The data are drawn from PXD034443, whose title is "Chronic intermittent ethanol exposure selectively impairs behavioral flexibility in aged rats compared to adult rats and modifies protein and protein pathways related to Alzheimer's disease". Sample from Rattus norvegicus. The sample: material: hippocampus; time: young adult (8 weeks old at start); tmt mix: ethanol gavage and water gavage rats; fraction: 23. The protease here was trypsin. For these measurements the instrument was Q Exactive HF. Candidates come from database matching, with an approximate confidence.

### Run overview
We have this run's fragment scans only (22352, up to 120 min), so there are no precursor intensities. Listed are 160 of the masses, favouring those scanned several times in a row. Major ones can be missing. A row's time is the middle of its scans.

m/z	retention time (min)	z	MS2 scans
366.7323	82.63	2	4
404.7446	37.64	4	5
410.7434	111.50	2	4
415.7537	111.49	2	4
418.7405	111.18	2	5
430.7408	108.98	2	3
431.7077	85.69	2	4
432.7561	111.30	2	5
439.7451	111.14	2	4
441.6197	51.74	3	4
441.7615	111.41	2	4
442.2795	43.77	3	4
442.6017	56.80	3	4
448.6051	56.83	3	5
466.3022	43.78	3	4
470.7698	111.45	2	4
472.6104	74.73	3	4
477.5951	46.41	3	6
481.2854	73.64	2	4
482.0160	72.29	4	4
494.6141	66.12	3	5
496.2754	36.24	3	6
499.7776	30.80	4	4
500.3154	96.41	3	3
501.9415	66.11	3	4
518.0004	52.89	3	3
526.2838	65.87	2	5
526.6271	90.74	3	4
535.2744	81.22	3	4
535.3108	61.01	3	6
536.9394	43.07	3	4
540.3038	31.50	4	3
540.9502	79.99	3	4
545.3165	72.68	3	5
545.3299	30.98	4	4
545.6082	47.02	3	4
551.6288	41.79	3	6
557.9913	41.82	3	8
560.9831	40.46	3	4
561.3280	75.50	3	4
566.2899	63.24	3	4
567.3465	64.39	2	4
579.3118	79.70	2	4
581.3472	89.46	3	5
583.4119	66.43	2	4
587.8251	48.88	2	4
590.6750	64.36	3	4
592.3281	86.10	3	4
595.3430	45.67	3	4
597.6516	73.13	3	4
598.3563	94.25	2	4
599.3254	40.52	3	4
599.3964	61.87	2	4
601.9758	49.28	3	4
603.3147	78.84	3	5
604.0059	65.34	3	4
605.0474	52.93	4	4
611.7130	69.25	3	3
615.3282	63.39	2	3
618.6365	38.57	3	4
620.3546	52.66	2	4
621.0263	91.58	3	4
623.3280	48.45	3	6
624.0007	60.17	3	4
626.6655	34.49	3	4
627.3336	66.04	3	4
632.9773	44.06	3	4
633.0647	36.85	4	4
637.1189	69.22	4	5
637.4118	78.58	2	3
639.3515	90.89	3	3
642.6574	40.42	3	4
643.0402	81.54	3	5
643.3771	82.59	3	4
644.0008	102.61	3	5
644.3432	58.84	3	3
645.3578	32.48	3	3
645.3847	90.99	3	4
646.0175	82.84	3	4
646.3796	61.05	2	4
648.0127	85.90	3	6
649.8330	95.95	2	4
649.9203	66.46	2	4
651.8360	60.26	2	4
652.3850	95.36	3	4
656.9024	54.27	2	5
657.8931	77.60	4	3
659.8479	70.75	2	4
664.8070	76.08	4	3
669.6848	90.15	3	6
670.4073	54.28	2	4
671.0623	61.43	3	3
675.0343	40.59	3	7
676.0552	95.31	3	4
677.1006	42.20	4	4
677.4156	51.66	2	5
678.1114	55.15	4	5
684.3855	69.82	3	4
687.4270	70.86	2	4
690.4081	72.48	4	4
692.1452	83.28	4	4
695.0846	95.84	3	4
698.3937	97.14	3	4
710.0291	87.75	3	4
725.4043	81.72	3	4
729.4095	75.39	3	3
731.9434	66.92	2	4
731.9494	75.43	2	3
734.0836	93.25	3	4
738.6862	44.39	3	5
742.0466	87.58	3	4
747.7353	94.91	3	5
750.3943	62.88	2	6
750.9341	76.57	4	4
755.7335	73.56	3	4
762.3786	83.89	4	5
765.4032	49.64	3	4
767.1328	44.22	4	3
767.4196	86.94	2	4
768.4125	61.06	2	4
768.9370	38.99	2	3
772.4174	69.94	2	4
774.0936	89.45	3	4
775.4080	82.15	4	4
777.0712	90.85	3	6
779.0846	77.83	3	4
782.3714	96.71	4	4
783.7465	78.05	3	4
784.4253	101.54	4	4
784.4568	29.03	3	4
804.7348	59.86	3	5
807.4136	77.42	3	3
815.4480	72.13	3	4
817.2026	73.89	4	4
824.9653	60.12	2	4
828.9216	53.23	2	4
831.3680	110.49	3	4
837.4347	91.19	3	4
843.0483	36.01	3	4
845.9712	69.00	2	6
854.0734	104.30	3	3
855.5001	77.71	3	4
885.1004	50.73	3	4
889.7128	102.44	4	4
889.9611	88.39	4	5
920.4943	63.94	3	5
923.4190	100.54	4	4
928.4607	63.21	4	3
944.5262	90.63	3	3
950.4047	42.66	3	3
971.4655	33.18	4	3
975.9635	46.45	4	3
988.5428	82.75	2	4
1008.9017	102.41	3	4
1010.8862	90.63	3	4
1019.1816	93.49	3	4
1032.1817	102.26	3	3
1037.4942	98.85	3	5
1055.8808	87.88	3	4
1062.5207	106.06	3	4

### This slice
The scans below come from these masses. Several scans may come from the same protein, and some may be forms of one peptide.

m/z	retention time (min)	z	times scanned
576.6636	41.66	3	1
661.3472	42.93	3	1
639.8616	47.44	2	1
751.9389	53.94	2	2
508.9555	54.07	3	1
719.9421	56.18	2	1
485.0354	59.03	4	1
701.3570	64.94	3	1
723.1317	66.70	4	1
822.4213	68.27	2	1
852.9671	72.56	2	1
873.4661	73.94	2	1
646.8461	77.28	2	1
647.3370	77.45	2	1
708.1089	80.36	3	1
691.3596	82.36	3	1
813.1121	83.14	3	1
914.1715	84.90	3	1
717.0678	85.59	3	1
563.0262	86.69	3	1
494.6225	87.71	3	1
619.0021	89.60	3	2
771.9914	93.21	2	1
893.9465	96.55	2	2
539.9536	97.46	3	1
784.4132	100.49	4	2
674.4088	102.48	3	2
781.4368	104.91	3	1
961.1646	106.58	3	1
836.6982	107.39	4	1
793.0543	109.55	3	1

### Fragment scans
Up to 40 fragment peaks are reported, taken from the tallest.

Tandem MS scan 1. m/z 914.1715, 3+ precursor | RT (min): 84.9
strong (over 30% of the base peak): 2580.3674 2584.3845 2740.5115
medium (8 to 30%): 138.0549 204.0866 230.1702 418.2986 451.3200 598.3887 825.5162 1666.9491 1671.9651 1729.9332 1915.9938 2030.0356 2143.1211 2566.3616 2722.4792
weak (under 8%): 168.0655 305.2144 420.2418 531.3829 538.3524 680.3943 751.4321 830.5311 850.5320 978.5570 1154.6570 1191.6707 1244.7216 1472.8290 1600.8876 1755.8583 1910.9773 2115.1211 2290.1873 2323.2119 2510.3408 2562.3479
Proposed sequence: (tmtpro)-LILADREEVEQEADNIFK(tmtpro), near certain
Peak annotations:
| m/z | ion |
|---|---|
| 305.2144 | intact tag |
| 418.2986 | b1 |
| 451.3200 | y1 |
| 531.3829 | b2 |
| 598.3887 | y2 |
| 825.5162 | y4 |
| 830.5311 | b5 |
| 1244.7216 | b8 |
| 1472.8290 | b10 |
| 1600.8876 | b11 |
| 1729.9332 | b12 |
| 1910.9773 | y13 |
| 1915.9938 | b14 |
| 2030.0356 | b15 |
| 2115.1211 | a16 |
| 2143.1211 | b16 |
| 2290.1873 | b17 |
| 2323.2119 | y17 |
| 2740.5115 | prec |

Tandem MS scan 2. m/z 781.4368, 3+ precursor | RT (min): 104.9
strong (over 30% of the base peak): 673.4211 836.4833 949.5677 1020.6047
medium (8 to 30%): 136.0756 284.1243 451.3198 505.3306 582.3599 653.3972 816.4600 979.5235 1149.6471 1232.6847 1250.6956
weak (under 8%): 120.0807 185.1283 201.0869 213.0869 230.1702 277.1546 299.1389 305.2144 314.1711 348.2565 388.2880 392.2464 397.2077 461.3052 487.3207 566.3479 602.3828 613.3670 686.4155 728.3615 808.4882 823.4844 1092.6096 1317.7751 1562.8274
Proposed sequence: (tmtpro)-SIPAYLAETLYYAMK(tmtpro), near certain
Peak annotations:
| m/z | ion |
|---|---|
| 136.0756 | Y immonium |
| 185.1283 | int. LA |
| 201.0869 | int. AE |
| 277.1546 | int. YL |
| 305.2144 | intact tag |
| 314.1711 | int. LAE |
| 392.2464 | b1 |
| 451.3198 | y1 |
| 487.3207 | b2-H2O |
| 505.3306 | b2 |
| 582.3599 | y2 |
| 602.3828 | b3 |
| 653.3972 | y3 |
| 673.4211 | b4 |
| 808.4882 | a5 |
| 816.4600 | y4 |
| 836.4833 | b5 |
| 949.5677 | b6 |
| 979.5235 | y5 |
| 1020.6047 | b7 |
| 1092.6096 | y6 |
| 1149.6471 | b8 |
| 1232.6847 | b9-H2O |
| 1250.6956 | b9 |

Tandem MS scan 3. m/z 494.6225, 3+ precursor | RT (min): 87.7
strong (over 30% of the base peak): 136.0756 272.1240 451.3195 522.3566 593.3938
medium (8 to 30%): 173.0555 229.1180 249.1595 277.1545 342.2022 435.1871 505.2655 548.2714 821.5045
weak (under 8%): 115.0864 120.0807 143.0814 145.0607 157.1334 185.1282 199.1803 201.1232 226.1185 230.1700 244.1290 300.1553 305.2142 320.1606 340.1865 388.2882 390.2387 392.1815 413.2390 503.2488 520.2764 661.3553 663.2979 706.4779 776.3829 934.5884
Proposed sequence: DGVYILDLAAK(tmtpro), near certain
Peak annotations:
| m/z | ion |
|---|---|
| 115.0864 | int. AA-CO |
| 136.0756 | Y immonium |
| 143.0814 | int. AA |
| 145.0607 | a2 |
| 157.1334 | int. LA-CO |
| 173.0555 | b2 |
| 185.1282 | int. LA |
| 201.1232 | int. LD-CO |
| 229.1180 | int. LD |
| 244.1290 | a3 |
| 249.1595 | int. YI-CO |
| 272.1240 | b3 |
| 277.1545 | int. YI |
| 300.1553 | int. DLA |
| 305.2142 | intact tag |
| 320.1606 | int. GVY |
| 342.2022 | int. ILD |
| 390.2387 | int. YIL |
| 413.2390 | int. LDLA |
| 435.1871 | b4 |
| 451.3195 | y1 |
| 505.2655 | int. YILD |
| 520.2764 | a5 |
| 522.3566 | y2 |
| 548.2714 | b5 |
| 593.3938 | y3 |
| 661.3553 | b6 |
| 706.4779 | y4 |
| 776.3829 | b7 |
| 821.5045 | y5 |
| 934.5884 | y6 |

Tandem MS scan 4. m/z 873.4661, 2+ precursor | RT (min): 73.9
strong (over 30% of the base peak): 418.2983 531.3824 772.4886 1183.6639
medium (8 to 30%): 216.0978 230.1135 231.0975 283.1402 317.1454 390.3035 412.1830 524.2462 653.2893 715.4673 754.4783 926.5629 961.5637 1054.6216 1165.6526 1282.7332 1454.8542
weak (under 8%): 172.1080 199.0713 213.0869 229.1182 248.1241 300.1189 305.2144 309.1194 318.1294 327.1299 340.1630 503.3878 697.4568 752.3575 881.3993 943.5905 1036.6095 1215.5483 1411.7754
Proposed sequence: (tmtpro)-LLPSGPGQEVESQT, near certain
Peak annotations:
| m/z | ion |
|---|---|
| 216.0978 | int. SQ |
| 229.1182 | int. EV |
| 230.1135 | y2-H2O |
| 231.0975 | y2-NH3 |
| 248.1241 | y2 |
| 283.1402 | int. PGQ |
| 305.2144 | intact tag |
| 317.1454 | y3-H2O |
| 318.1294 | y3-NH3 |
| 340.1630 | int. GPGQ |
| 390.3035 | a1 |
| 412.1830 | int. PGQE |
| 418.2983 | b1 |
| 503.3878 | a2 |
| 524.2462 | int. PSGPGQ |
| 531.3824 | b2 |
| 697.4568 | b4-H2O |
| 715.4673 | b4 |
| 754.4783 | b5-H2O |
| 772.4886 | b5 |
| 926.5629 | b7 |
| 1036.6095 | b8-H2O |
| 1054.6216 | b8 |
| 1165.6526 | b9-H2O |
| 1183.6639 | b9 |
| 1215.5483 | y12 |
| 1282.7332 | b10 |
| 1411.7754 | b11 |

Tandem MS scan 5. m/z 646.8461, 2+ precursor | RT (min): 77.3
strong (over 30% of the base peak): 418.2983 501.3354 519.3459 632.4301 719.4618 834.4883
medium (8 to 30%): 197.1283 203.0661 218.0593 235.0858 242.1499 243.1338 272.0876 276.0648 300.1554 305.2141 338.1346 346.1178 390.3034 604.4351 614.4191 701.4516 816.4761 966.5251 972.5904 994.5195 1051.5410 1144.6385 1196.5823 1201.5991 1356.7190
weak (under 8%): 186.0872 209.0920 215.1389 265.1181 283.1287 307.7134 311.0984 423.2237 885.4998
Proposed sequence: unassigned

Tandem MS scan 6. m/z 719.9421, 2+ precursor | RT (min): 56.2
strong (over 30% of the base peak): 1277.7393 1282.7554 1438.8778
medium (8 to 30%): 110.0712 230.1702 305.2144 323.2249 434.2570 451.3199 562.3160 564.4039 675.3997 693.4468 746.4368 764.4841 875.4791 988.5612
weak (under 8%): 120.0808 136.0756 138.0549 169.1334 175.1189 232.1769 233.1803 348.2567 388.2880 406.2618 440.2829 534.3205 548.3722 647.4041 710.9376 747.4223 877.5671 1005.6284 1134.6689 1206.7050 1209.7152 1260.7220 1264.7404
Proposed sequence: (tmtpro)-EQIAELK(tmtpro), likely; (tmtpro)-EQLAELK(tmtpro), long shot
Mass alone cannot separate the I and L versions.
Peak annotations (top candidate):
| m/z | ion |
|---|---|
| 305.2144 | intact tag |
| 406.2618 | a1 |
| 434.2570 | b1 |
| 451.3199 | y1 |
| 534.3205 | a2 |
| 562.3160 | b2 |
| 564.4039 | y2 |
| 647.4041 | a3 |
| 675.3997 | b3 |
| 693.4468 | y3 |
| 710.9376 | prec-H2O^2 |
| 746.4368 | b4 |
| 764.4841 | y4 |
| 875.4791 | b5 |
| 877.5671 | y5 |
| 988.5612 | b6 |
| 1005.6284 | y6 |
| 1438.8778 | prec |

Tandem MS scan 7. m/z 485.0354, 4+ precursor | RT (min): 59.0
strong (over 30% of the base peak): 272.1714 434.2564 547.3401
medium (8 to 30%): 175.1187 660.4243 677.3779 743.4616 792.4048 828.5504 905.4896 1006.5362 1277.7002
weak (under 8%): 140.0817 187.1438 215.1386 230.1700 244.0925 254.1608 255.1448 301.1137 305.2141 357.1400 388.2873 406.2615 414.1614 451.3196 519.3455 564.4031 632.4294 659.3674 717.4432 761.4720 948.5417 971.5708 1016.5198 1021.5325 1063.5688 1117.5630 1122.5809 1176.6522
Proposed sequence: (tmtpro)-ELLTLDEK(tmtpro)DPR, near certain
Peak annotations:
| m/z | ion |
|---|---|
| 175.1187 | y1 |
| 187.1438 | int. LT-CO |
| 215.1386 | int. LT |
| 254.1608 | y2-H2O |
| 255.1448 | y2-NH3 |
| 272.1714 | y2 |
| 305.2141 | intact tag |
| 406.2615 | a1 |
| 434.2564 | b1 |
| 519.3455 | a2 |
| 547.3401 | b2 |
| 632.4294 | a3 |
| 659.3674 | int. DEK(tmtpro)-H2O |
| 660.4243 | b3 |
| 677.3779 | int. DEK(tmtpro) |
| 743.4616 | b4-H2O |
| 761.4720 | b4 |
| 792.4048 | int. DEK(tmtpro)D |
| 948.5417 | y5 |
| 971.5708 | b6-H2O |
| 1063.5688 | y6 |
| 1176.6522 | y7 |
| 1277.7002 | y8 |

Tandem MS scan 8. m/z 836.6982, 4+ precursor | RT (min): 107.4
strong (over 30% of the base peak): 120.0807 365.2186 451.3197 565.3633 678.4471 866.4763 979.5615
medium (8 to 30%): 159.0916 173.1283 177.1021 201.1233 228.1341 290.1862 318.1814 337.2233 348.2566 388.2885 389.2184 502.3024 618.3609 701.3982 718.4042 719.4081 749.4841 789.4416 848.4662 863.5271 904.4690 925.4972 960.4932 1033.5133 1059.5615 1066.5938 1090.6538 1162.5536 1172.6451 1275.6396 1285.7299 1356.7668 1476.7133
Proposed sequence: no confident match

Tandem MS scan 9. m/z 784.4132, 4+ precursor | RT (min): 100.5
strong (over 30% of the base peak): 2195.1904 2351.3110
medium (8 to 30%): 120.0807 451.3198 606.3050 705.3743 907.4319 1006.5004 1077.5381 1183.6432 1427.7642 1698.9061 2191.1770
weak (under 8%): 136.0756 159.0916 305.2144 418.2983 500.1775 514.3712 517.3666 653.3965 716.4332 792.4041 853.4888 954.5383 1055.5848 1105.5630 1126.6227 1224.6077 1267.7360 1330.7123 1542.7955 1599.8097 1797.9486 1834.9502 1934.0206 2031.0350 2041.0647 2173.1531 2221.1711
Proposed sequence: (tmtpro)-DADVSDVAFLVVGDPFGATTHSDLILR, near certain
Peak annotations:
| m/z | ion |
|---|---|
| 120.0807 | F immonium |
| 305.2144 | intact tag |
| 514.3712 | y4 |
| 606.3050 | b3 |
| 705.3743 | b4 |
| 716.4332 | y6 |
| 792.4041 | b5 |
| 853.4888 | y7 |
| 907.4319 | b6 |
| 954.5383 | y8 |
| 1006.5004 | b7 |
| 1055.5848 | y9 |
| 1077.5381 | b8 |
| 1126.6227 | y10 |
| 1183.6432 | y11 |
| 1224.6077 | b9 |
| 1330.7123 | y12 |
| 1427.7642 | y13 |
| 1542.7955 | y14 |
| 1599.8097 | y15 |
| 1797.9486 | y17 |
| 2041.0647 | y19-NH3 |

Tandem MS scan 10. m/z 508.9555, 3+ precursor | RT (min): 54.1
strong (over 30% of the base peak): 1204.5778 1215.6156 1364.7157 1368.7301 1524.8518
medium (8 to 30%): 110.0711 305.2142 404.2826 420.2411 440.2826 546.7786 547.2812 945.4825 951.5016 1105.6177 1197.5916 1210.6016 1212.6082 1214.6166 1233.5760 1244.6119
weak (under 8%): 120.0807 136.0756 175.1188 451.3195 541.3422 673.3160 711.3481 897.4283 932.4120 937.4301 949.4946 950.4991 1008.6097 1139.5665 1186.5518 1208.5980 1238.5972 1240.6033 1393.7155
Proposed sequence: unidentified

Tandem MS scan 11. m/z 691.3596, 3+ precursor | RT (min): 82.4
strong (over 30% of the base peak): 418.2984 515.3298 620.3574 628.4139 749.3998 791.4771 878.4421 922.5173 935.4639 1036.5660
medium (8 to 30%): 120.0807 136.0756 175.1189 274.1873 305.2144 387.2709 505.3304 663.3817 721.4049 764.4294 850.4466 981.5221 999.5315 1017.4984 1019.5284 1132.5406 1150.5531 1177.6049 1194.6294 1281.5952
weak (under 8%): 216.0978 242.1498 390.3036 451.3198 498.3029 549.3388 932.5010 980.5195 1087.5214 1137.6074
Proposed sequence: (tmtpro)-LSDEEGTNMYLQLVR, near certain
Peak annotations:
| m/z | ion |
|---|---|
| 136.0756 | Y immonium |
| 175.1189 | y1 |
| 216.0978 | int. TN |
| 242.1498 | int. LQ |
| 274.1873 | y2 |
| 305.2144 | intact tag |
| 387.2709 | y3 |
| 390.3036 | a1 |
| 418.2984 | b1 |
| 498.3029 | y4-NH3 |
| 505.3304 | b2 |
| 515.3298 | y4 |
| 620.3574 | b3 |
| 628.4139 | y5 |
| 721.4049 | a4 |
| 749.3998 | b4 |
| 791.4771 | y6 |
| 850.4466 | a5 |
| 878.4421 | b5 |
| 922.5173 | y7 |
| 935.4639 | b6 |
| 1019.5284 | y8-NH3 |
| 1036.5660 | y8 |
| 1132.5406 | b8-H2O |
| 1137.6074 | y9 |
| 1150.5531 | b8 |
| 1177.6049 | y10-NH3 |
| 1194.6294 | y10 |
| 1281.5952 | b9 |

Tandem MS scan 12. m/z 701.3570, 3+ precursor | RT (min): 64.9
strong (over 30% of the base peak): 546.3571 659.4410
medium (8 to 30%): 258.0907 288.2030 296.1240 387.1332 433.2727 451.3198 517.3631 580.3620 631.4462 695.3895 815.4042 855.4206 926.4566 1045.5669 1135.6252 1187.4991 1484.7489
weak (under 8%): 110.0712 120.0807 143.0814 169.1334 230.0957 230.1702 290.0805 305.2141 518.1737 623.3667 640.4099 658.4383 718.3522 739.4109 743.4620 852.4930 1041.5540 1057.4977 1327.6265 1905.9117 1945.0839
Proposed sequence: (tmtpro)-QLLPC(cam)EMAC(cam)N(deam)EK(tmtpro), near certain
Peak annotations:
| m/z | ion |
|---|---|
| 230.0957 | int. PC(cam)-CO |
| 258.0907 | int. PC(cam) |
| 290.0805 | int. C(cam)E |
| 305.2141 | intact tag |
| 387.1332 | int. PC(cam)E |
| 433.2727 | b1 |
| 451.3198 | y1 |
| 518.1737 | int. PC(cam)EM |
| 546.3571 | b2 |
| 580.3620 | y2 |
| 631.4462 | a3 |
| 659.4410 | b3 |
| 695.3895 | y3 |
| 855.4206 | y4 |
| 926.4566 | y5 |
| 1045.5669 | b6 |
| 1057.4977 | y6 |

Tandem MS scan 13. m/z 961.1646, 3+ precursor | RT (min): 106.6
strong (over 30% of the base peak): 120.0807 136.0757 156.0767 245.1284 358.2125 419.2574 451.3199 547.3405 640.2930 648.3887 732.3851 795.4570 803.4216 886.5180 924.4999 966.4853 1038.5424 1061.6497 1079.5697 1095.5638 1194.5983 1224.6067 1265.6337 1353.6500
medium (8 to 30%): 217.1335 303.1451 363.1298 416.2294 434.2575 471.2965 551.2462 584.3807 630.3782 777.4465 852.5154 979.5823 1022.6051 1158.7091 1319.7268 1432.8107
Proposed sequence: (tmtpro)-EITFENGEELTEEGLPFLILFH, near certain
Peak annotations:
| m/z | ion |
|---|---|
| 120.0807 | F immonium |
| 156.0767 | y1 |
| 217.1335 | int. PF-CO |
| 245.1284 | int. PF |
| 303.1451 | y2 |
| 358.2125 | int. LPF |
| 416.2294 | y3 |
| 434.2575 | b1 |
| 471.2965 | int. LPFL |
| 547.3405 | b2 |
| 584.3807 | int. PFLIL |
| 630.3782 | b3-H2O |
| 648.3887 | b3 |
| 777.4465 | b4-H2O |
| 795.4570 | b4 |
| 886.5180 | y7 |
| 924.4999 | b5 |
| 1038.5424 | b6 |
| 1095.5638 | b7 |
| 1224.6067 | b8 |
| 1353.6500 | b9 |

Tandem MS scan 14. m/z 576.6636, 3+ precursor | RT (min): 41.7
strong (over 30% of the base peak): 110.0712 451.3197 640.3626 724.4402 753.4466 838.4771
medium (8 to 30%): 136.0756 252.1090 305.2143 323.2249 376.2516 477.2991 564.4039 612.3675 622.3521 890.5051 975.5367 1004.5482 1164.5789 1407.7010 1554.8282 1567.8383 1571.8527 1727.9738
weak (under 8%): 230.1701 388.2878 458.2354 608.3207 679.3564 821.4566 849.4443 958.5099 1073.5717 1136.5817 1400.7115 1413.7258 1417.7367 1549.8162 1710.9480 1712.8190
Proposed sequence: (tmtpro)-ATYIHNC(cam)LK(tmtpro), near certain
Peak annotations:
| m/z | ion |
|---|---|
| 110.0712 | H immonium |
| 136.0756 | Y immonium |
| 252.1090 | int. HN |
| 305.2143 | intact tag |
| 376.2516 | b1 |
| 451.3197 | y1 |
| 477.2991 | b2 |
| 564.4039 | y2 |
| 612.3675 | a3 |
| 622.3521 | b3-H2O |
| 640.3626 | b3 |
| 724.4402 | y3 |
| 753.4466 | b4 |
| 821.4566 | y4-NH3 |
| 838.4771 | y4 |
| 890.5051 | b5 |
| 958.5099 | y5-NH3 |
| 975.5367 | y5 |
| 1004.5482 | b6 |
| 1136.5817 | a7 |
| 1164.5789 | b7 |
| 1727.9738 | prec |

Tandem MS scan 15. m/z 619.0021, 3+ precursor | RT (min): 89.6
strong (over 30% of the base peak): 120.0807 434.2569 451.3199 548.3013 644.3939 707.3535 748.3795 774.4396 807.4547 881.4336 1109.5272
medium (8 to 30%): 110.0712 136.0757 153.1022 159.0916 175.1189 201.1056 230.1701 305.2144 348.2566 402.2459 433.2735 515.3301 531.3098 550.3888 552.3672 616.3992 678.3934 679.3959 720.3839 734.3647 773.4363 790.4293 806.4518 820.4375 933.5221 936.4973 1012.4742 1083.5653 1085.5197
Proposed sequence: (tmtpro)-EPLEFEQYLNLR, near certain
Peak annotations:
| m/z | ion |
|---|---|
| 120.0807 | F immonium |
| 136.0757 | Y immonium |
| 175.1189 | y1 |
| 305.2144 | intact tag |
| 402.2459 | y3 |
| 434.2569 | b1 |
| 515.3301 | y4 |
| 531.3098 | b2 |
| 616.3992 | a3 |
| 644.3939 | b3 |
| 678.3934 | y5 |
| 773.4363 | b4 |
| 806.4518 | y6 |

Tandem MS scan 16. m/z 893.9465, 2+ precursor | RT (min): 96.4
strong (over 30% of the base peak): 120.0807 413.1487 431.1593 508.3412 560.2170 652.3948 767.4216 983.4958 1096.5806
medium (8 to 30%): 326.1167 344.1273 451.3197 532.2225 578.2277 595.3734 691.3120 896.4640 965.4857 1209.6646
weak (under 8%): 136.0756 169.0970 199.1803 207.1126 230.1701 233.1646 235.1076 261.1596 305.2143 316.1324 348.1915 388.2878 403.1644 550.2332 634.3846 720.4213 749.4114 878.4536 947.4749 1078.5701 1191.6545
Proposed sequence: unidentified

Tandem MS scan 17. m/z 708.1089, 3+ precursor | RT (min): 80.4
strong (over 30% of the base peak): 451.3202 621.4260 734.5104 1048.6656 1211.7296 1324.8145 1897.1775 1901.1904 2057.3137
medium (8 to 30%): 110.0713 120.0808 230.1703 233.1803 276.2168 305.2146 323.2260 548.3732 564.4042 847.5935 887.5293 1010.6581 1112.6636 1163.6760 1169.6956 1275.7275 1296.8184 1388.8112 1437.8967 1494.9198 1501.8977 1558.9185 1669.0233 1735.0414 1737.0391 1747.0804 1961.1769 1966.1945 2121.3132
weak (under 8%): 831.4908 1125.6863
Proposed sequence: (tmtpro)-M(ox)K(tmtpro)LDYILGLK(tmtpro), near certain
Peak annotations:
| m/z | ion |
|---|---|
| 305.2146 | intact tag |
| 451.3202 | y1 |
| 564.4042 | y2 |
| 621.4260 | y3 |
| 734.5104 | y4 |
| 847.5935 | y5 |
| 1010.6581 | y6 |
| 1048.6656 | b4-CH4SO |
| 1112.6636 | b4 |
| 1125.6863 | y7 |
| 1211.7296 | b5-CH4SO |
| 1275.7275 | b5 |
| 1324.8145 | b6-CH4SO |
| 1388.8112 | b6 |
| 1437.8967 | b7-CH4SO |
| 1494.9198 | b8-CH4SO |
| 1501.8977 | b7 |
| 1558.9185 | b8 |

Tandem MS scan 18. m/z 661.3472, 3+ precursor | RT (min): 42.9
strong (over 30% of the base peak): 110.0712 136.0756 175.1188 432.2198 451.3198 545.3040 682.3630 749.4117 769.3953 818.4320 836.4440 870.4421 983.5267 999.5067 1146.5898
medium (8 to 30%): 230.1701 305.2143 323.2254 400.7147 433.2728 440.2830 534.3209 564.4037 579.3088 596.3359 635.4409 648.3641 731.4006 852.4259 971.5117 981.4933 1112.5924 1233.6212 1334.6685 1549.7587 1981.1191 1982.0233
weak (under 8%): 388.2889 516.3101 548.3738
Proposed sequence: (tmtpro)-QTNTSYLTSHLAADR, near certain
Peak annotations:
| m/z | ion |
|---|---|
| 110.0712 | H immonium |
| 136.0756 | Y immonium |
| 175.1188 | y1 |
| 305.2143 | intact tag |
| 432.2198 | y4 |
| 433.2728 | b1 |
| 516.3101 | b2-H2O |
| 534.3209 | b2 |
| 545.3040 | y5 |
| 648.3641 | b3 |
| 682.3630 | y6 |
| 731.4006 | b4-H2O |
| 749.4117 | b4 |
| 769.3953 | y7 |
| 818.4320 | b5-H2O |
| 836.4440 | b5 |
| 852.4259 | y8-H2O |
| 870.4421 | y8 |
| 971.5117 | a6 |
| 981.4933 | b6-H2O |
| 983.5267 | y9 |
| 999.5067 | b6 |
| 1112.5924 | b7 |
| 1146.5898 | y10 |
| 1233.6212 | y11 |
| 1334.6685 | y12 |
| 1549.7587 | y14 |
| 1982.0233 | prec |

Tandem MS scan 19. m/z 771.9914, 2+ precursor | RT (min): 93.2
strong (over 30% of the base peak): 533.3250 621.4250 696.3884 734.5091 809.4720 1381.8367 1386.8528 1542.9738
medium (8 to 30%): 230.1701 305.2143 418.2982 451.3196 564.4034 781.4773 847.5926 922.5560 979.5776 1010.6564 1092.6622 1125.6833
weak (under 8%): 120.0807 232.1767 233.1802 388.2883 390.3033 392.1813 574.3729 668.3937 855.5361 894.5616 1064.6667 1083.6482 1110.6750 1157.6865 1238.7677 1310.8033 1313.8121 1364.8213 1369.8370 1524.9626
Compared with scan 17, the neutral mass is about 579.34 Da lighter. Recurring here: scan 17's y1, y2, y3, y4, y5, y6 and y7. Shifted by that mass: that scan's b4 to 533.3250 (b2 here), b5 to 696.3884 (b3 here), b6 to 809.4720 (b4 here), b7 to 922.5560 (b5 here), b8 to 979.5776 (b6 here).
Proposed sequence: (tmtpro)-LDYILGLK(tmtpro), near certain
Peak annotations:
| m/z | ion |
|---|---|
| 305.2143 | intact tag |
| 390.3033 | a1 |
| 392.1813 | int. DYI |
| 418.2982 | b1 |
| 451.3196 | y1 |
| 533.3250 | b2 |
| 564.4034 | y2 |
| 621.4250 | y3 |
| 668.3937 | a3 |
| 696.3884 | b3 |
| 734.5091 | y4 |
| 781.4773 | a4 |
| 809.4720 | b4 |
| 847.5926 | y5 |
| 894.5616 | a5 |
| 922.5560 | b5 |
| 979.5776 | b6 |
| 1010.6564 | y6 |
| 1064.6667 | a7 |
| 1092.6622 | b7 |
| 1125.6833 | y7 |
| 1542.9738 | prec |

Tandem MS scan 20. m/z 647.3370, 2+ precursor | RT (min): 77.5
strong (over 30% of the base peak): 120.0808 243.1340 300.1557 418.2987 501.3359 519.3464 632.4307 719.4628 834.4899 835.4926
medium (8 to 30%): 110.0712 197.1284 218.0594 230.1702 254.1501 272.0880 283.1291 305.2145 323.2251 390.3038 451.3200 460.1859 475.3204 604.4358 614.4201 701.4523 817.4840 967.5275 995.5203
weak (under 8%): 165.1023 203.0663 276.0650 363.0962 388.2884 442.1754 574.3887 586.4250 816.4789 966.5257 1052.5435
Proposed sequence: (tmtpro)-ITISDC(cam)GQ(-nh3)L, likely
Peak annotations:
| m/z | ion |
|---|---|
| 203.0663 | int. SD |
| 218.0594 | int. C(cam)G |
| 243.1340 | y2 |
| 276.0650 | int. DC(cam) |
| 283.1291 | y3-NH3 |
| 300.1557 | y3 |
| 305.2145 | intact tag |
| 363.0962 | int. SDC(cam) |
| 390.3038 | a1 |
| 418.2987 | b1 |
| 442.1754 | y4-H2O |
| 460.1859 | y4 |
| 501.3359 | b2-H2O |
| 519.3464 | b2 |
| 604.4358 | a3 |
| 614.4201 | b3-H2O |
| 632.4307 | b3 |
| 701.4523 | b4-H2O |
| 719.4628 | b4 |
| 816.4789 | b5-H2O |
| 834.4899 | b5 |

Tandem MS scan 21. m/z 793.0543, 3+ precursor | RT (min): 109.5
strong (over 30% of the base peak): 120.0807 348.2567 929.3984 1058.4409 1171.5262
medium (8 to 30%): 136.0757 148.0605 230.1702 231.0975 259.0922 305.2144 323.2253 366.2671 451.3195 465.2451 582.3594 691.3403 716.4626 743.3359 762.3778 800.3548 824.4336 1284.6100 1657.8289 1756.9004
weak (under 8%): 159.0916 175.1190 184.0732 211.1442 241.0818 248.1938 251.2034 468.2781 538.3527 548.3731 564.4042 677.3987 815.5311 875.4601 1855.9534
Proposed sequence: (tmtpro)-YDC(cam)GEEILITVLSAMTEE, very likely
Peak annotations:
| m/z | ion |
|---|---|
| 136.0757 | Y immonium |
| 148.0605 | y1 |
| 231.0975 | int. TE |
| 259.0922 | y2-H2O |
| 305.2144 | intact tag |
| 468.2781 | b1 |
| 743.3359 | b3 |
| 800.3548 | b4 |
| 929.3984 | b5 |
| 1058.4409 | b6 |
| 1171.5262 | b7 |
| 1284.6100 | b8 |

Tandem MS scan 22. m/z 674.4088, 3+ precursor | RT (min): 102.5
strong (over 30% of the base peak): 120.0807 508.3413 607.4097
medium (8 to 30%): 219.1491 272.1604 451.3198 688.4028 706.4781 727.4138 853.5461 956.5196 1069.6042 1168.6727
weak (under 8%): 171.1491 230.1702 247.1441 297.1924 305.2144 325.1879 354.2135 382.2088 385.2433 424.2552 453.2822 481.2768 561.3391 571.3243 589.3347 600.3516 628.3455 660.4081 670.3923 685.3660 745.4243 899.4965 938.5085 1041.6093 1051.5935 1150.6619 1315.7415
Proposed sequence: TGLLGFVGPGGLVFVVGK(tmtpro), near certain
Peak annotations:
| m/z | ion |
|---|---|
| 120.0807 | F immonium |
| 219.1491 | int. FV-CO |
| 247.1441 | int. FV |
| 272.1604 | b3 |
| 305.2144 | intact tag |
| 325.1879 | int. PGGL |
| 385.2433 | b4 |
| 424.2552 | b5-H2O |
| 451.3198 | y1 |
| 508.3413 | y2 |
| 561.3391 | a6 |
| 571.3243 | b6-H2O |
| 589.3347 | b6 |
| 607.4097 | y3 |
| 660.4081 | a7 |
| 670.3923 | b7-H2O |
| 688.4028 | b7 |
| 706.4781 | y4 |
| 727.4138 | b8-H2O |
| 745.4243 | b8 |
| 853.5461 | y5 |
| 899.4965 | b10 |
| 938.5085 | b11-H2O |
| 956.5196 | b11 |
| 1041.6093 | a12 |
| 1051.5935 | b12-H2O |
| 1069.6042 | b12 |
| 1150.6619 | b13-H2O |
| 1168.6727 | b13 |
| 1315.7415 | b14 |

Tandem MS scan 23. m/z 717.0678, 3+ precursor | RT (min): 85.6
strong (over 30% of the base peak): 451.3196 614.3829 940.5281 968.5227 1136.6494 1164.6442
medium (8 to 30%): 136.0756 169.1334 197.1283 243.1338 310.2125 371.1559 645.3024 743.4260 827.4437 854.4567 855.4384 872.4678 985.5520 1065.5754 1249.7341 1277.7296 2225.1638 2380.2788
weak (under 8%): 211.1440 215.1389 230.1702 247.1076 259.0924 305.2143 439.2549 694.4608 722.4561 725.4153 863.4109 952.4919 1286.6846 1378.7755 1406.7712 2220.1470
Proposed sequence: MDELRPLIPVLEEYK(tmtpro), near certain
Peak annotations:
| m/z | ion |
|---|---|
| 136.0756 | Y immonium |
| 169.1334 | int. PV-CO |
| 197.1283 | int. PV |
| 211.1440 | int. PL |
| 215.1389 | int. EL-CO |
| 243.1338 | int. EL |
| 259.0924 | int. EE |
| 305.2143 | intact tag |
| 310.2125 | int. IPV |
| 439.2549 | int. PVLE |
| 451.3196 | y1 |
| 614.3829 | y2 |
| 645.3024 | b5 |
| 725.4153 | y3-H2O |
| 743.4260 | y3 |
| 827.4437 | a7 |
| 854.4567 | y4-H2O |
| 855.4384 | b7 |
| 872.4678 | y4 |
| 940.5281 | a8 |
| 968.5227 | b8 |
| 985.5520 | y5 |
| 1065.5754 | b9 |
| 1136.6494 | a10 |
| 1164.6442 | b10 |
| 1249.7341 | a11 |
| 1277.7296 | b11 |
| 1378.7755 | a12 |
| 1406.7712 | b12 |

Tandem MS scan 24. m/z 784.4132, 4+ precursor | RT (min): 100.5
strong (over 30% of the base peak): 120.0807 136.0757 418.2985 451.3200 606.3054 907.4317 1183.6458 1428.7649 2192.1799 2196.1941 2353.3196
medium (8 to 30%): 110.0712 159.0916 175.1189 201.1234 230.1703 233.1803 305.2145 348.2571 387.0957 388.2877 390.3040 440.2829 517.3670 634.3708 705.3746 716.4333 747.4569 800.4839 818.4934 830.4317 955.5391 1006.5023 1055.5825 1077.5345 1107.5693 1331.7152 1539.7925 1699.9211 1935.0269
Same precursor as scan 9 and at about the same time. Recurring here: that scan's b3, b4, b6, b7, b8, y6, y9 and y11.
Proposed sequence: (tmtpro)-DADVSDVAFLVVGDPFGATTHSDLILR, very likely
Peak annotations:
| m/z | ion |
|---|---|
| 110.0712 | H immonium |
| 120.0807 | F immonium |
| 175.1189 | y1 |
| 305.2145 | intact tag |
| 606.3054 | b3 |
| 705.3746 | b4 |
| 716.4333 | y6 |
| 907.4317 | b6 |
| 1006.5023 | b7 |
| 1055.5825 | y9 |
| 1077.5345 | b8 |
| 1183.6458 | y11 |

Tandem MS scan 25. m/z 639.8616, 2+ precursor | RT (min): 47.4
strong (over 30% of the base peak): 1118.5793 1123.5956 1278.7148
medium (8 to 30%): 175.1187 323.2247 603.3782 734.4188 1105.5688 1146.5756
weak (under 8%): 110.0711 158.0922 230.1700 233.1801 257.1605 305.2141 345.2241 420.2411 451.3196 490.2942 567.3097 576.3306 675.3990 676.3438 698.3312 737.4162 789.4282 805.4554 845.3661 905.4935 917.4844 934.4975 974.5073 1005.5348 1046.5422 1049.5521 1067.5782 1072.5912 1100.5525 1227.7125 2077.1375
Proposed sequence: (tmtpro)-GGAIMAEAVR, near certain
Peak annotations:
| m/z | ion |
|---|---|
| 158.0922 | y1-NH3 |
| 175.1187 | y1 |
| 257.1605 | y2-NH3 |
| 305.2141 | intact tag |
| 345.2241 | y3 |
| 490.2942 | b3 |
| 603.3782 | b4 |
| 676.3438 | y6 |
| 734.4188 | b5 |
| 789.4282 | y7 |
| 805.4554 | b6 |
| 917.4844 | y9 |
| 934.4975 | b7 |
| 1005.5348 | b8 |
| 1278.7148 | prec |

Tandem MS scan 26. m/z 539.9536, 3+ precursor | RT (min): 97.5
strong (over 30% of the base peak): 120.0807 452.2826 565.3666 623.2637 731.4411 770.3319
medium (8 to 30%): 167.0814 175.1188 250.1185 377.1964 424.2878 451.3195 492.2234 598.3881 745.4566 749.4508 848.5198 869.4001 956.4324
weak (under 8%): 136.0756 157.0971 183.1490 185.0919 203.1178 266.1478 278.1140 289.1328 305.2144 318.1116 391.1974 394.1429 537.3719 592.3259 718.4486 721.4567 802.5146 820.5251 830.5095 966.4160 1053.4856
Proposed sequence: (tmtpro)-FLPSVFMDAMR, near certain
Peak annotations:
| m/z | ion |
|---|---|
| 120.0807 | F immonium |
| 157.0971 | int. PS-CO |
| 167.0814 | int. PS-H2O |
| 175.1188 | y1 |
| 185.0919 | int. PS |
| 289.1328 | y2-NH3 |
| 305.2144 | intact tag |
| 318.1116 | int. MDA |
| 377.1964 | y3 |
| 394.1429 | int. FMD |
| 424.2878 | a1 |
| 452.2826 | b1 |
| 492.2234 | y4 |
| 537.3719 | a2 |
| 565.3666 | b2 |
| 623.2637 | y5 |
| 721.4567 | a4 |
| 731.4411 | b4-H2O |
| 749.4508 | b4 |
| 770.3319 | y6 |
| 820.5251 | a5 |
| 830.5095 | b5-H2O |
| 848.5198 | b5 |
| 869.4001 | y7 |
| 956.4324 | y8 |
| 1053.4856 | y9 |

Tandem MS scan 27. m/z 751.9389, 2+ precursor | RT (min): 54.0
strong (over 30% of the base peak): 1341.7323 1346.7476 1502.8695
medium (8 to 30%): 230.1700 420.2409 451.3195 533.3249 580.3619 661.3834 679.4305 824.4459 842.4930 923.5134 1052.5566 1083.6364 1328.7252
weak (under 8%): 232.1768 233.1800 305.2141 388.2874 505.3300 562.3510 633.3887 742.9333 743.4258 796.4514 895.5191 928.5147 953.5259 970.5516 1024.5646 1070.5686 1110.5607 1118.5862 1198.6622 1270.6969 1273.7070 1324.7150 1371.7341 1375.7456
Proposed sequence: (tmtpro)-DLQYVEK(tmtpro), near certain
Peak annotations:
| m/z | ion |
|---|---|
| 305.2141 | intact tag |
| 420.2409 | b1 |
| 451.3195 | y1 |
| 505.3300 | a2 |
| 533.3249 | b2 |
| 562.3510 | y2-H2O |
| 580.3619 | y2 |
| 633.3887 | a3 |
| 661.3834 | b3 |
| 679.4305 | y3 |
| 742.9333 | prec-H2O^2 |
| 743.4258 | prec-NH3^2 |
| 796.4514 | a4 |
| 824.4459 | b4 |
| 842.4930 | y4 |
| 895.5191 | a5 |
| 923.5134 | b5 |
| 953.5259 | y5-NH3 |
| 970.5516 | y5 |
| 1024.5646 | a6 |
| 1052.5566 | b6 |
| 1083.6364 | y6 |
| 1502.8695 | prec |

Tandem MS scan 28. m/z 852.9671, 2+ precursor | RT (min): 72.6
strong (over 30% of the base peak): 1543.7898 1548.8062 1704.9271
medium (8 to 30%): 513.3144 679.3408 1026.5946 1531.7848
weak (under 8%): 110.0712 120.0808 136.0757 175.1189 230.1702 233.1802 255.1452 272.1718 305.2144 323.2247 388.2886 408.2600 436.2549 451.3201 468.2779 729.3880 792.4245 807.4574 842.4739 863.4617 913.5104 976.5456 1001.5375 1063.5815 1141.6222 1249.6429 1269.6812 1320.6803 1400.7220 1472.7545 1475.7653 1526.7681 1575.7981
Proposed sequence: (tmtpro)-MQDLALSEGALPR, near certain
Peak annotations:
| m/z | ion |
|---|---|
| 175.1189 | y1 |
| 255.1452 | y2-NH3 |
| 272.1718 | y2 |
| 305.2144 | intact tag |
| 408.2600 | a1 |
| 436.2549 | b1 |
| 513.3144 | y5 |
| 679.3408 | b3 |
| 729.3880 | y7 |
| 792.4245 | b4 |
| 842.4739 | y8 |
| 863.4617 | b5 |
| 913.5104 | y9 |
| 976.5456 | b6 |
| 1026.5946 | y10 |
| 1063.5815 | b7 |
| 1141.6222 | y11 |
| 1249.6429 | b9 |
| 1269.6812 | y12 |
| 1320.6803 | b10 |
| 1704.9271 | prec |

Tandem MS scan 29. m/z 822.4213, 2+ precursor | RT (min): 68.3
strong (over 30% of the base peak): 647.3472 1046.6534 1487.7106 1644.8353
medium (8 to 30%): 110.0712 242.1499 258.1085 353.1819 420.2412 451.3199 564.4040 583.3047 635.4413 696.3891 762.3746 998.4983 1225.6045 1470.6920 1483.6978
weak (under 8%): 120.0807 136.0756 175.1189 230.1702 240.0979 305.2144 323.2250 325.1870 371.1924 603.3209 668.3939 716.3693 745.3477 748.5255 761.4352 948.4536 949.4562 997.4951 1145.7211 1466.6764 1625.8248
Proposed sequence: (tmtpro)-DYIWN(deam)TLNSGR, near certain
Peak annotations:
| m/z | ion |
|---|---|
| 136.0756 | Y immonium |
| 175.1189 | y1 |
| 305.2144 | intact tag |
| 420.2412 | b1 |
| 583.3047 | b2 |
| 647.3472 | y6 |
| 668.3939 | a3 |
| 696.3891 | b3 |
| 745.3477 | y7-NH3 |
| 762.3746 | y7 |
| 948.4536 | y8 |
| 997.4951 | b5 |

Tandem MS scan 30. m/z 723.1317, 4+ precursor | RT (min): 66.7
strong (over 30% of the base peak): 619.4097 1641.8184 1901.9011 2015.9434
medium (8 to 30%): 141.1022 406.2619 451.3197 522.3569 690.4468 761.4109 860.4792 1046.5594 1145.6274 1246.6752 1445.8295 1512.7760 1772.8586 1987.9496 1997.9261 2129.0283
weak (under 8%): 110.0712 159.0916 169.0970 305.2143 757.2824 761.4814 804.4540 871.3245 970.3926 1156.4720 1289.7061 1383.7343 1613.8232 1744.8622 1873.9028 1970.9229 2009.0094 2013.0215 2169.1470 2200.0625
Proposed sequence: (tmtpro)-TPSGNVWVTHEEMENLAAPAK(tmtpro), near certain
Peak annotations:
| m/z | ion |
|---|---|
| 110.0712 | H immonium |
| 141.1022 | int. AP-CO |
| 159.0916 | W immonium |
| 169.0970 | int. AP |
| 305.2143 | intact tag |
| 406.2619 | b1 |
| 451.3197 | y1 |
| 522.3569 | y2 |
| 619.4097 | y3 |
| 690.4468 | y4 |
| 761.4109 | b5 |
| 761.4814 | y5 |
| 860.4792 | b6 |
| 1046.5594 | b7 |
| 1145.6274 | b8 |
| 1246.6752 | b9 |
| 1383.7343 | b10 |
| 1512.7760 | b11 |
| 1613.8232 | a12 |
| 1641.8184 | b12 |
| 1744.8622 | a13 |
| 1772.8586 | b13 |
| 1873.9028 | a14 |
| 1901.9011 | b14 |
| 1987.9496 | a15 |
| 1997.9261 | b15-H2O |
| 2013.0215 | y15-NH3 |
| 2015.9434 | b15 |
| 2129.0283 | b16 |
| 2200.0625 | b17 |

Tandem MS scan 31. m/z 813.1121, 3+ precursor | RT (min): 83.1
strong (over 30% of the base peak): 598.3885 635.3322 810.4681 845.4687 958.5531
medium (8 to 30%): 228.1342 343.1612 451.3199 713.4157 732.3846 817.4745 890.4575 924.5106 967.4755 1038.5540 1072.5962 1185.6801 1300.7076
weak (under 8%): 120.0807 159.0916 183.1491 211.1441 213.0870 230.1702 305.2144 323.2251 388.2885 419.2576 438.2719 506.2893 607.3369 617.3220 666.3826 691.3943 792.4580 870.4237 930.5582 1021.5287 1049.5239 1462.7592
Proposed sequence: (tmtpro)-NSEPLINLDVNNPDFK(tmtpro), near certain
Peak annotations:
| m/z | ion |
|---|---|
| 120.0807 | F immonium |
| 183.1491 | int. PL-CO |
| 211.1441 | int. PL |
| 213.0870 | int. PD |
| 228.1342 | int. IN |
| 305.2144 | intact tag |
| 343.1612 | int. NLD |
| 419.2576 | b1 |
| 438.2719 | int. PLIN |
| 451.3199 | y1 |
| 506.2893 | b2 |
| 598.3885 | y2 |
| 607.3369 | a3 |
| 617.3220 | b3-H2O |
| 635.3322 | b3 |
| 666.3826 | int. PLINLD |
| 713.4157 | y3 |
| 732.3846 | b4 |
| 792.4580 | y4-H2O |
| 810.4681 | y4 |
| 817.4745 | a5 |
| 845.4687 | b5 |
| 924.5106 | y5 |
| 930.5582 | a6 |
| 958.5531 | b6 |
| 1021.5287 | y6-NH3 |
| 1038.5540 | y6 |
| 1072.5962 | b7 |
| 1185.6801 | b8 |
| 1300.7076 | b9 |
| 1462.7592 | y10-NH3 |

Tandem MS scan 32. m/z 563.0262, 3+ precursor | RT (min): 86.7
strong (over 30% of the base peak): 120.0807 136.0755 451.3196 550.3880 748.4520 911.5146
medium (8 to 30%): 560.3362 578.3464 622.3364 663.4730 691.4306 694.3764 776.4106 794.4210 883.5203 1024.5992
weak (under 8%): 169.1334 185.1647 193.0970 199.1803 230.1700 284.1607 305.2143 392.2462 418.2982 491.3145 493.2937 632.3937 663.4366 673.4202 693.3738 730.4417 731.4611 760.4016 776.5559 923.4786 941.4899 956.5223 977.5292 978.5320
Proposed sequence: (tmtpro)-SVSIGYLLVK(tmtpro), near certain
Peak annotations:
| m/z | ion |
|---|---|
| 136.0755 | Y immonium |
| 305.2143 | intact tag |
| 392.2462 | b1 |
| 451.3196 | y1 |
| 491.3145 | b2 |
| 550.3880 | y2 |
| 560.3362 | b3-H2O |
| 578.3464 | b3 |
| 663.4366 | a4 |
| 663.4730 | y3 |
| 673.4202 | b4-H2O |
| 691.4306 | b4 |
| 730.4417 | b5-H2O |
| 748.4520 | b5 |
| 776.5559 | y4 |
| 883.5203 | a6 |
| 911.5146 | b6 |
| 1024.5992 | b7 |

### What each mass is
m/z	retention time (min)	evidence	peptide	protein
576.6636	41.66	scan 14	(tmtpro)-ATYIHNC(cam)LK(tmtpro)	Vta1
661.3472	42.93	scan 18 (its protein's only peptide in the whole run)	(tmtpro)-QTNTSYLTSHLAADR	Csnk1g1 (rests on one peptide)
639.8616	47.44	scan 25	(tmtpro)-GGAIMAEAVR	Asmtl
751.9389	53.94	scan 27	(tmtpro)-DLQYVEK(tmtpro)	Olfm1
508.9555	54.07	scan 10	unknown	-
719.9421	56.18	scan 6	(tmtpro)-EQIAELK(tmtpro) (I or L uncertain)	Ddx46 (or a close relative)
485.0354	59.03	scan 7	(tmtpro)-ELLTLDEK(tmtpro)DPR	Rps9
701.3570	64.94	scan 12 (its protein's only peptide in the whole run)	(tmtpro)-QLLPC(cam)EMAC(cam)N(deam)EK(tmtpro)	Nans (rests on one peptide)
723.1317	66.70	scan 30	(tmtpro)-TPSGNVWVTHEEMENLAAPAK(tmtpro)	Ppfia2
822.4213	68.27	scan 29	(tmtpro)-DYIWN(deam)TLNSGR	Cs
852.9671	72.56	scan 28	(tmtpro)-MQDLALSEGALPR	Dnajc13
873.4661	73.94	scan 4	(tmtpro)-LLPSGPGQEVESQT	Asmtl
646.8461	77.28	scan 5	unknown	-
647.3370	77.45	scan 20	(tmtpro)-ITISDC(cam)GQ(-nh3)L (uncertain)	Ppia, if the peptide is right
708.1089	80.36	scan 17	(tmtpro)-M(ox)K(tmtpro)LDYILGLK(tmtpro)	Rps9
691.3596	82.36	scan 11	(tmtpro)-LSDEEGTNMYLQLVR	Necab2
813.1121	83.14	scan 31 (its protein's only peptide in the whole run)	(tmtpro)-NSEPLINLDVNNPDFK(tmtpro)	Rtraf (rests on one peptide)
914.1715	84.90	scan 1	(tmtpro)-LILADREEVEQEADNIFK(tmtpro)	Dph5
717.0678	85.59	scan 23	MDELRPLIPVLEEYK(tmtpro)	Olfm1
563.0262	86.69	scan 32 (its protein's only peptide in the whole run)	(tmtpro)-SVSIGYLLVK(tmtpro)	Col4a2 (rests on one peptide)
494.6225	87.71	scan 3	DGVYILDLAAK(tmtpro)	Acly
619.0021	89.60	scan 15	(tmtpro)-EPLEFEQYLNLR	a variant or close relative of Dnajc13
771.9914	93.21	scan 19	(tmtpro)-LDYILGLK(tmtpro)	Rps9
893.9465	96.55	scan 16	unknown	-
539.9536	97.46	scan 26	(tmtpro)-FLPSVFMDAMR	Dnajc13
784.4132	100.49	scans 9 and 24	(tmtpro)-DADVSDVAFLVVGDPFGATTHSDLILR	Dph5
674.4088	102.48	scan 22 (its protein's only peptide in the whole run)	TGLLGFVGPGGLVFVVGK(tmtpro)	Dip2c (rests on one peptide)
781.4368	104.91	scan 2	(tmtpro)-SIPAYLAETLYYAMK(tmtpro)	Anxa5
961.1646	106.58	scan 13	(tmtpro)-EITFENGEELTEEGLPFLILFH	Erp44
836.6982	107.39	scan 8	unknown	-
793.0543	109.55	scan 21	(tmtpro)-YDC(cam)GEEILITVLSAMTEE	Eif5a

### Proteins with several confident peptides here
- Scans 1, 9 and 24: 2 peptides of diphthine methyl ester synthase (Dph5, F7F6W5). These scans cover residues 53-97 of its 281 residues.
- Scans 4 and 25: 2 peptides of Acetylserotonin O-methyltransferase-like (Asmtl, A0A8I6AKB0). These scans cover residues 219-228 and 250-263 of its 263 residues.
- Scans 7, 17 and 19: 3 peptides of Small ribosomal subunit protein uS4 (Rps9, P29314). These scans cover residues 59-69 and 92-101 of its 194 residues.
- Scans 15, 26 and 28: 3 peptides of DnaJ heat shock protein family (Hsp40) member C13 (Dnajc13, A0A8I6AFJ7) or of its close relatives.
- Scans 23 and 27: 2 peptides of Noelin (Olfm1, Q62609). These scans cover residues 118-124 and 158-172 of its 485 residues.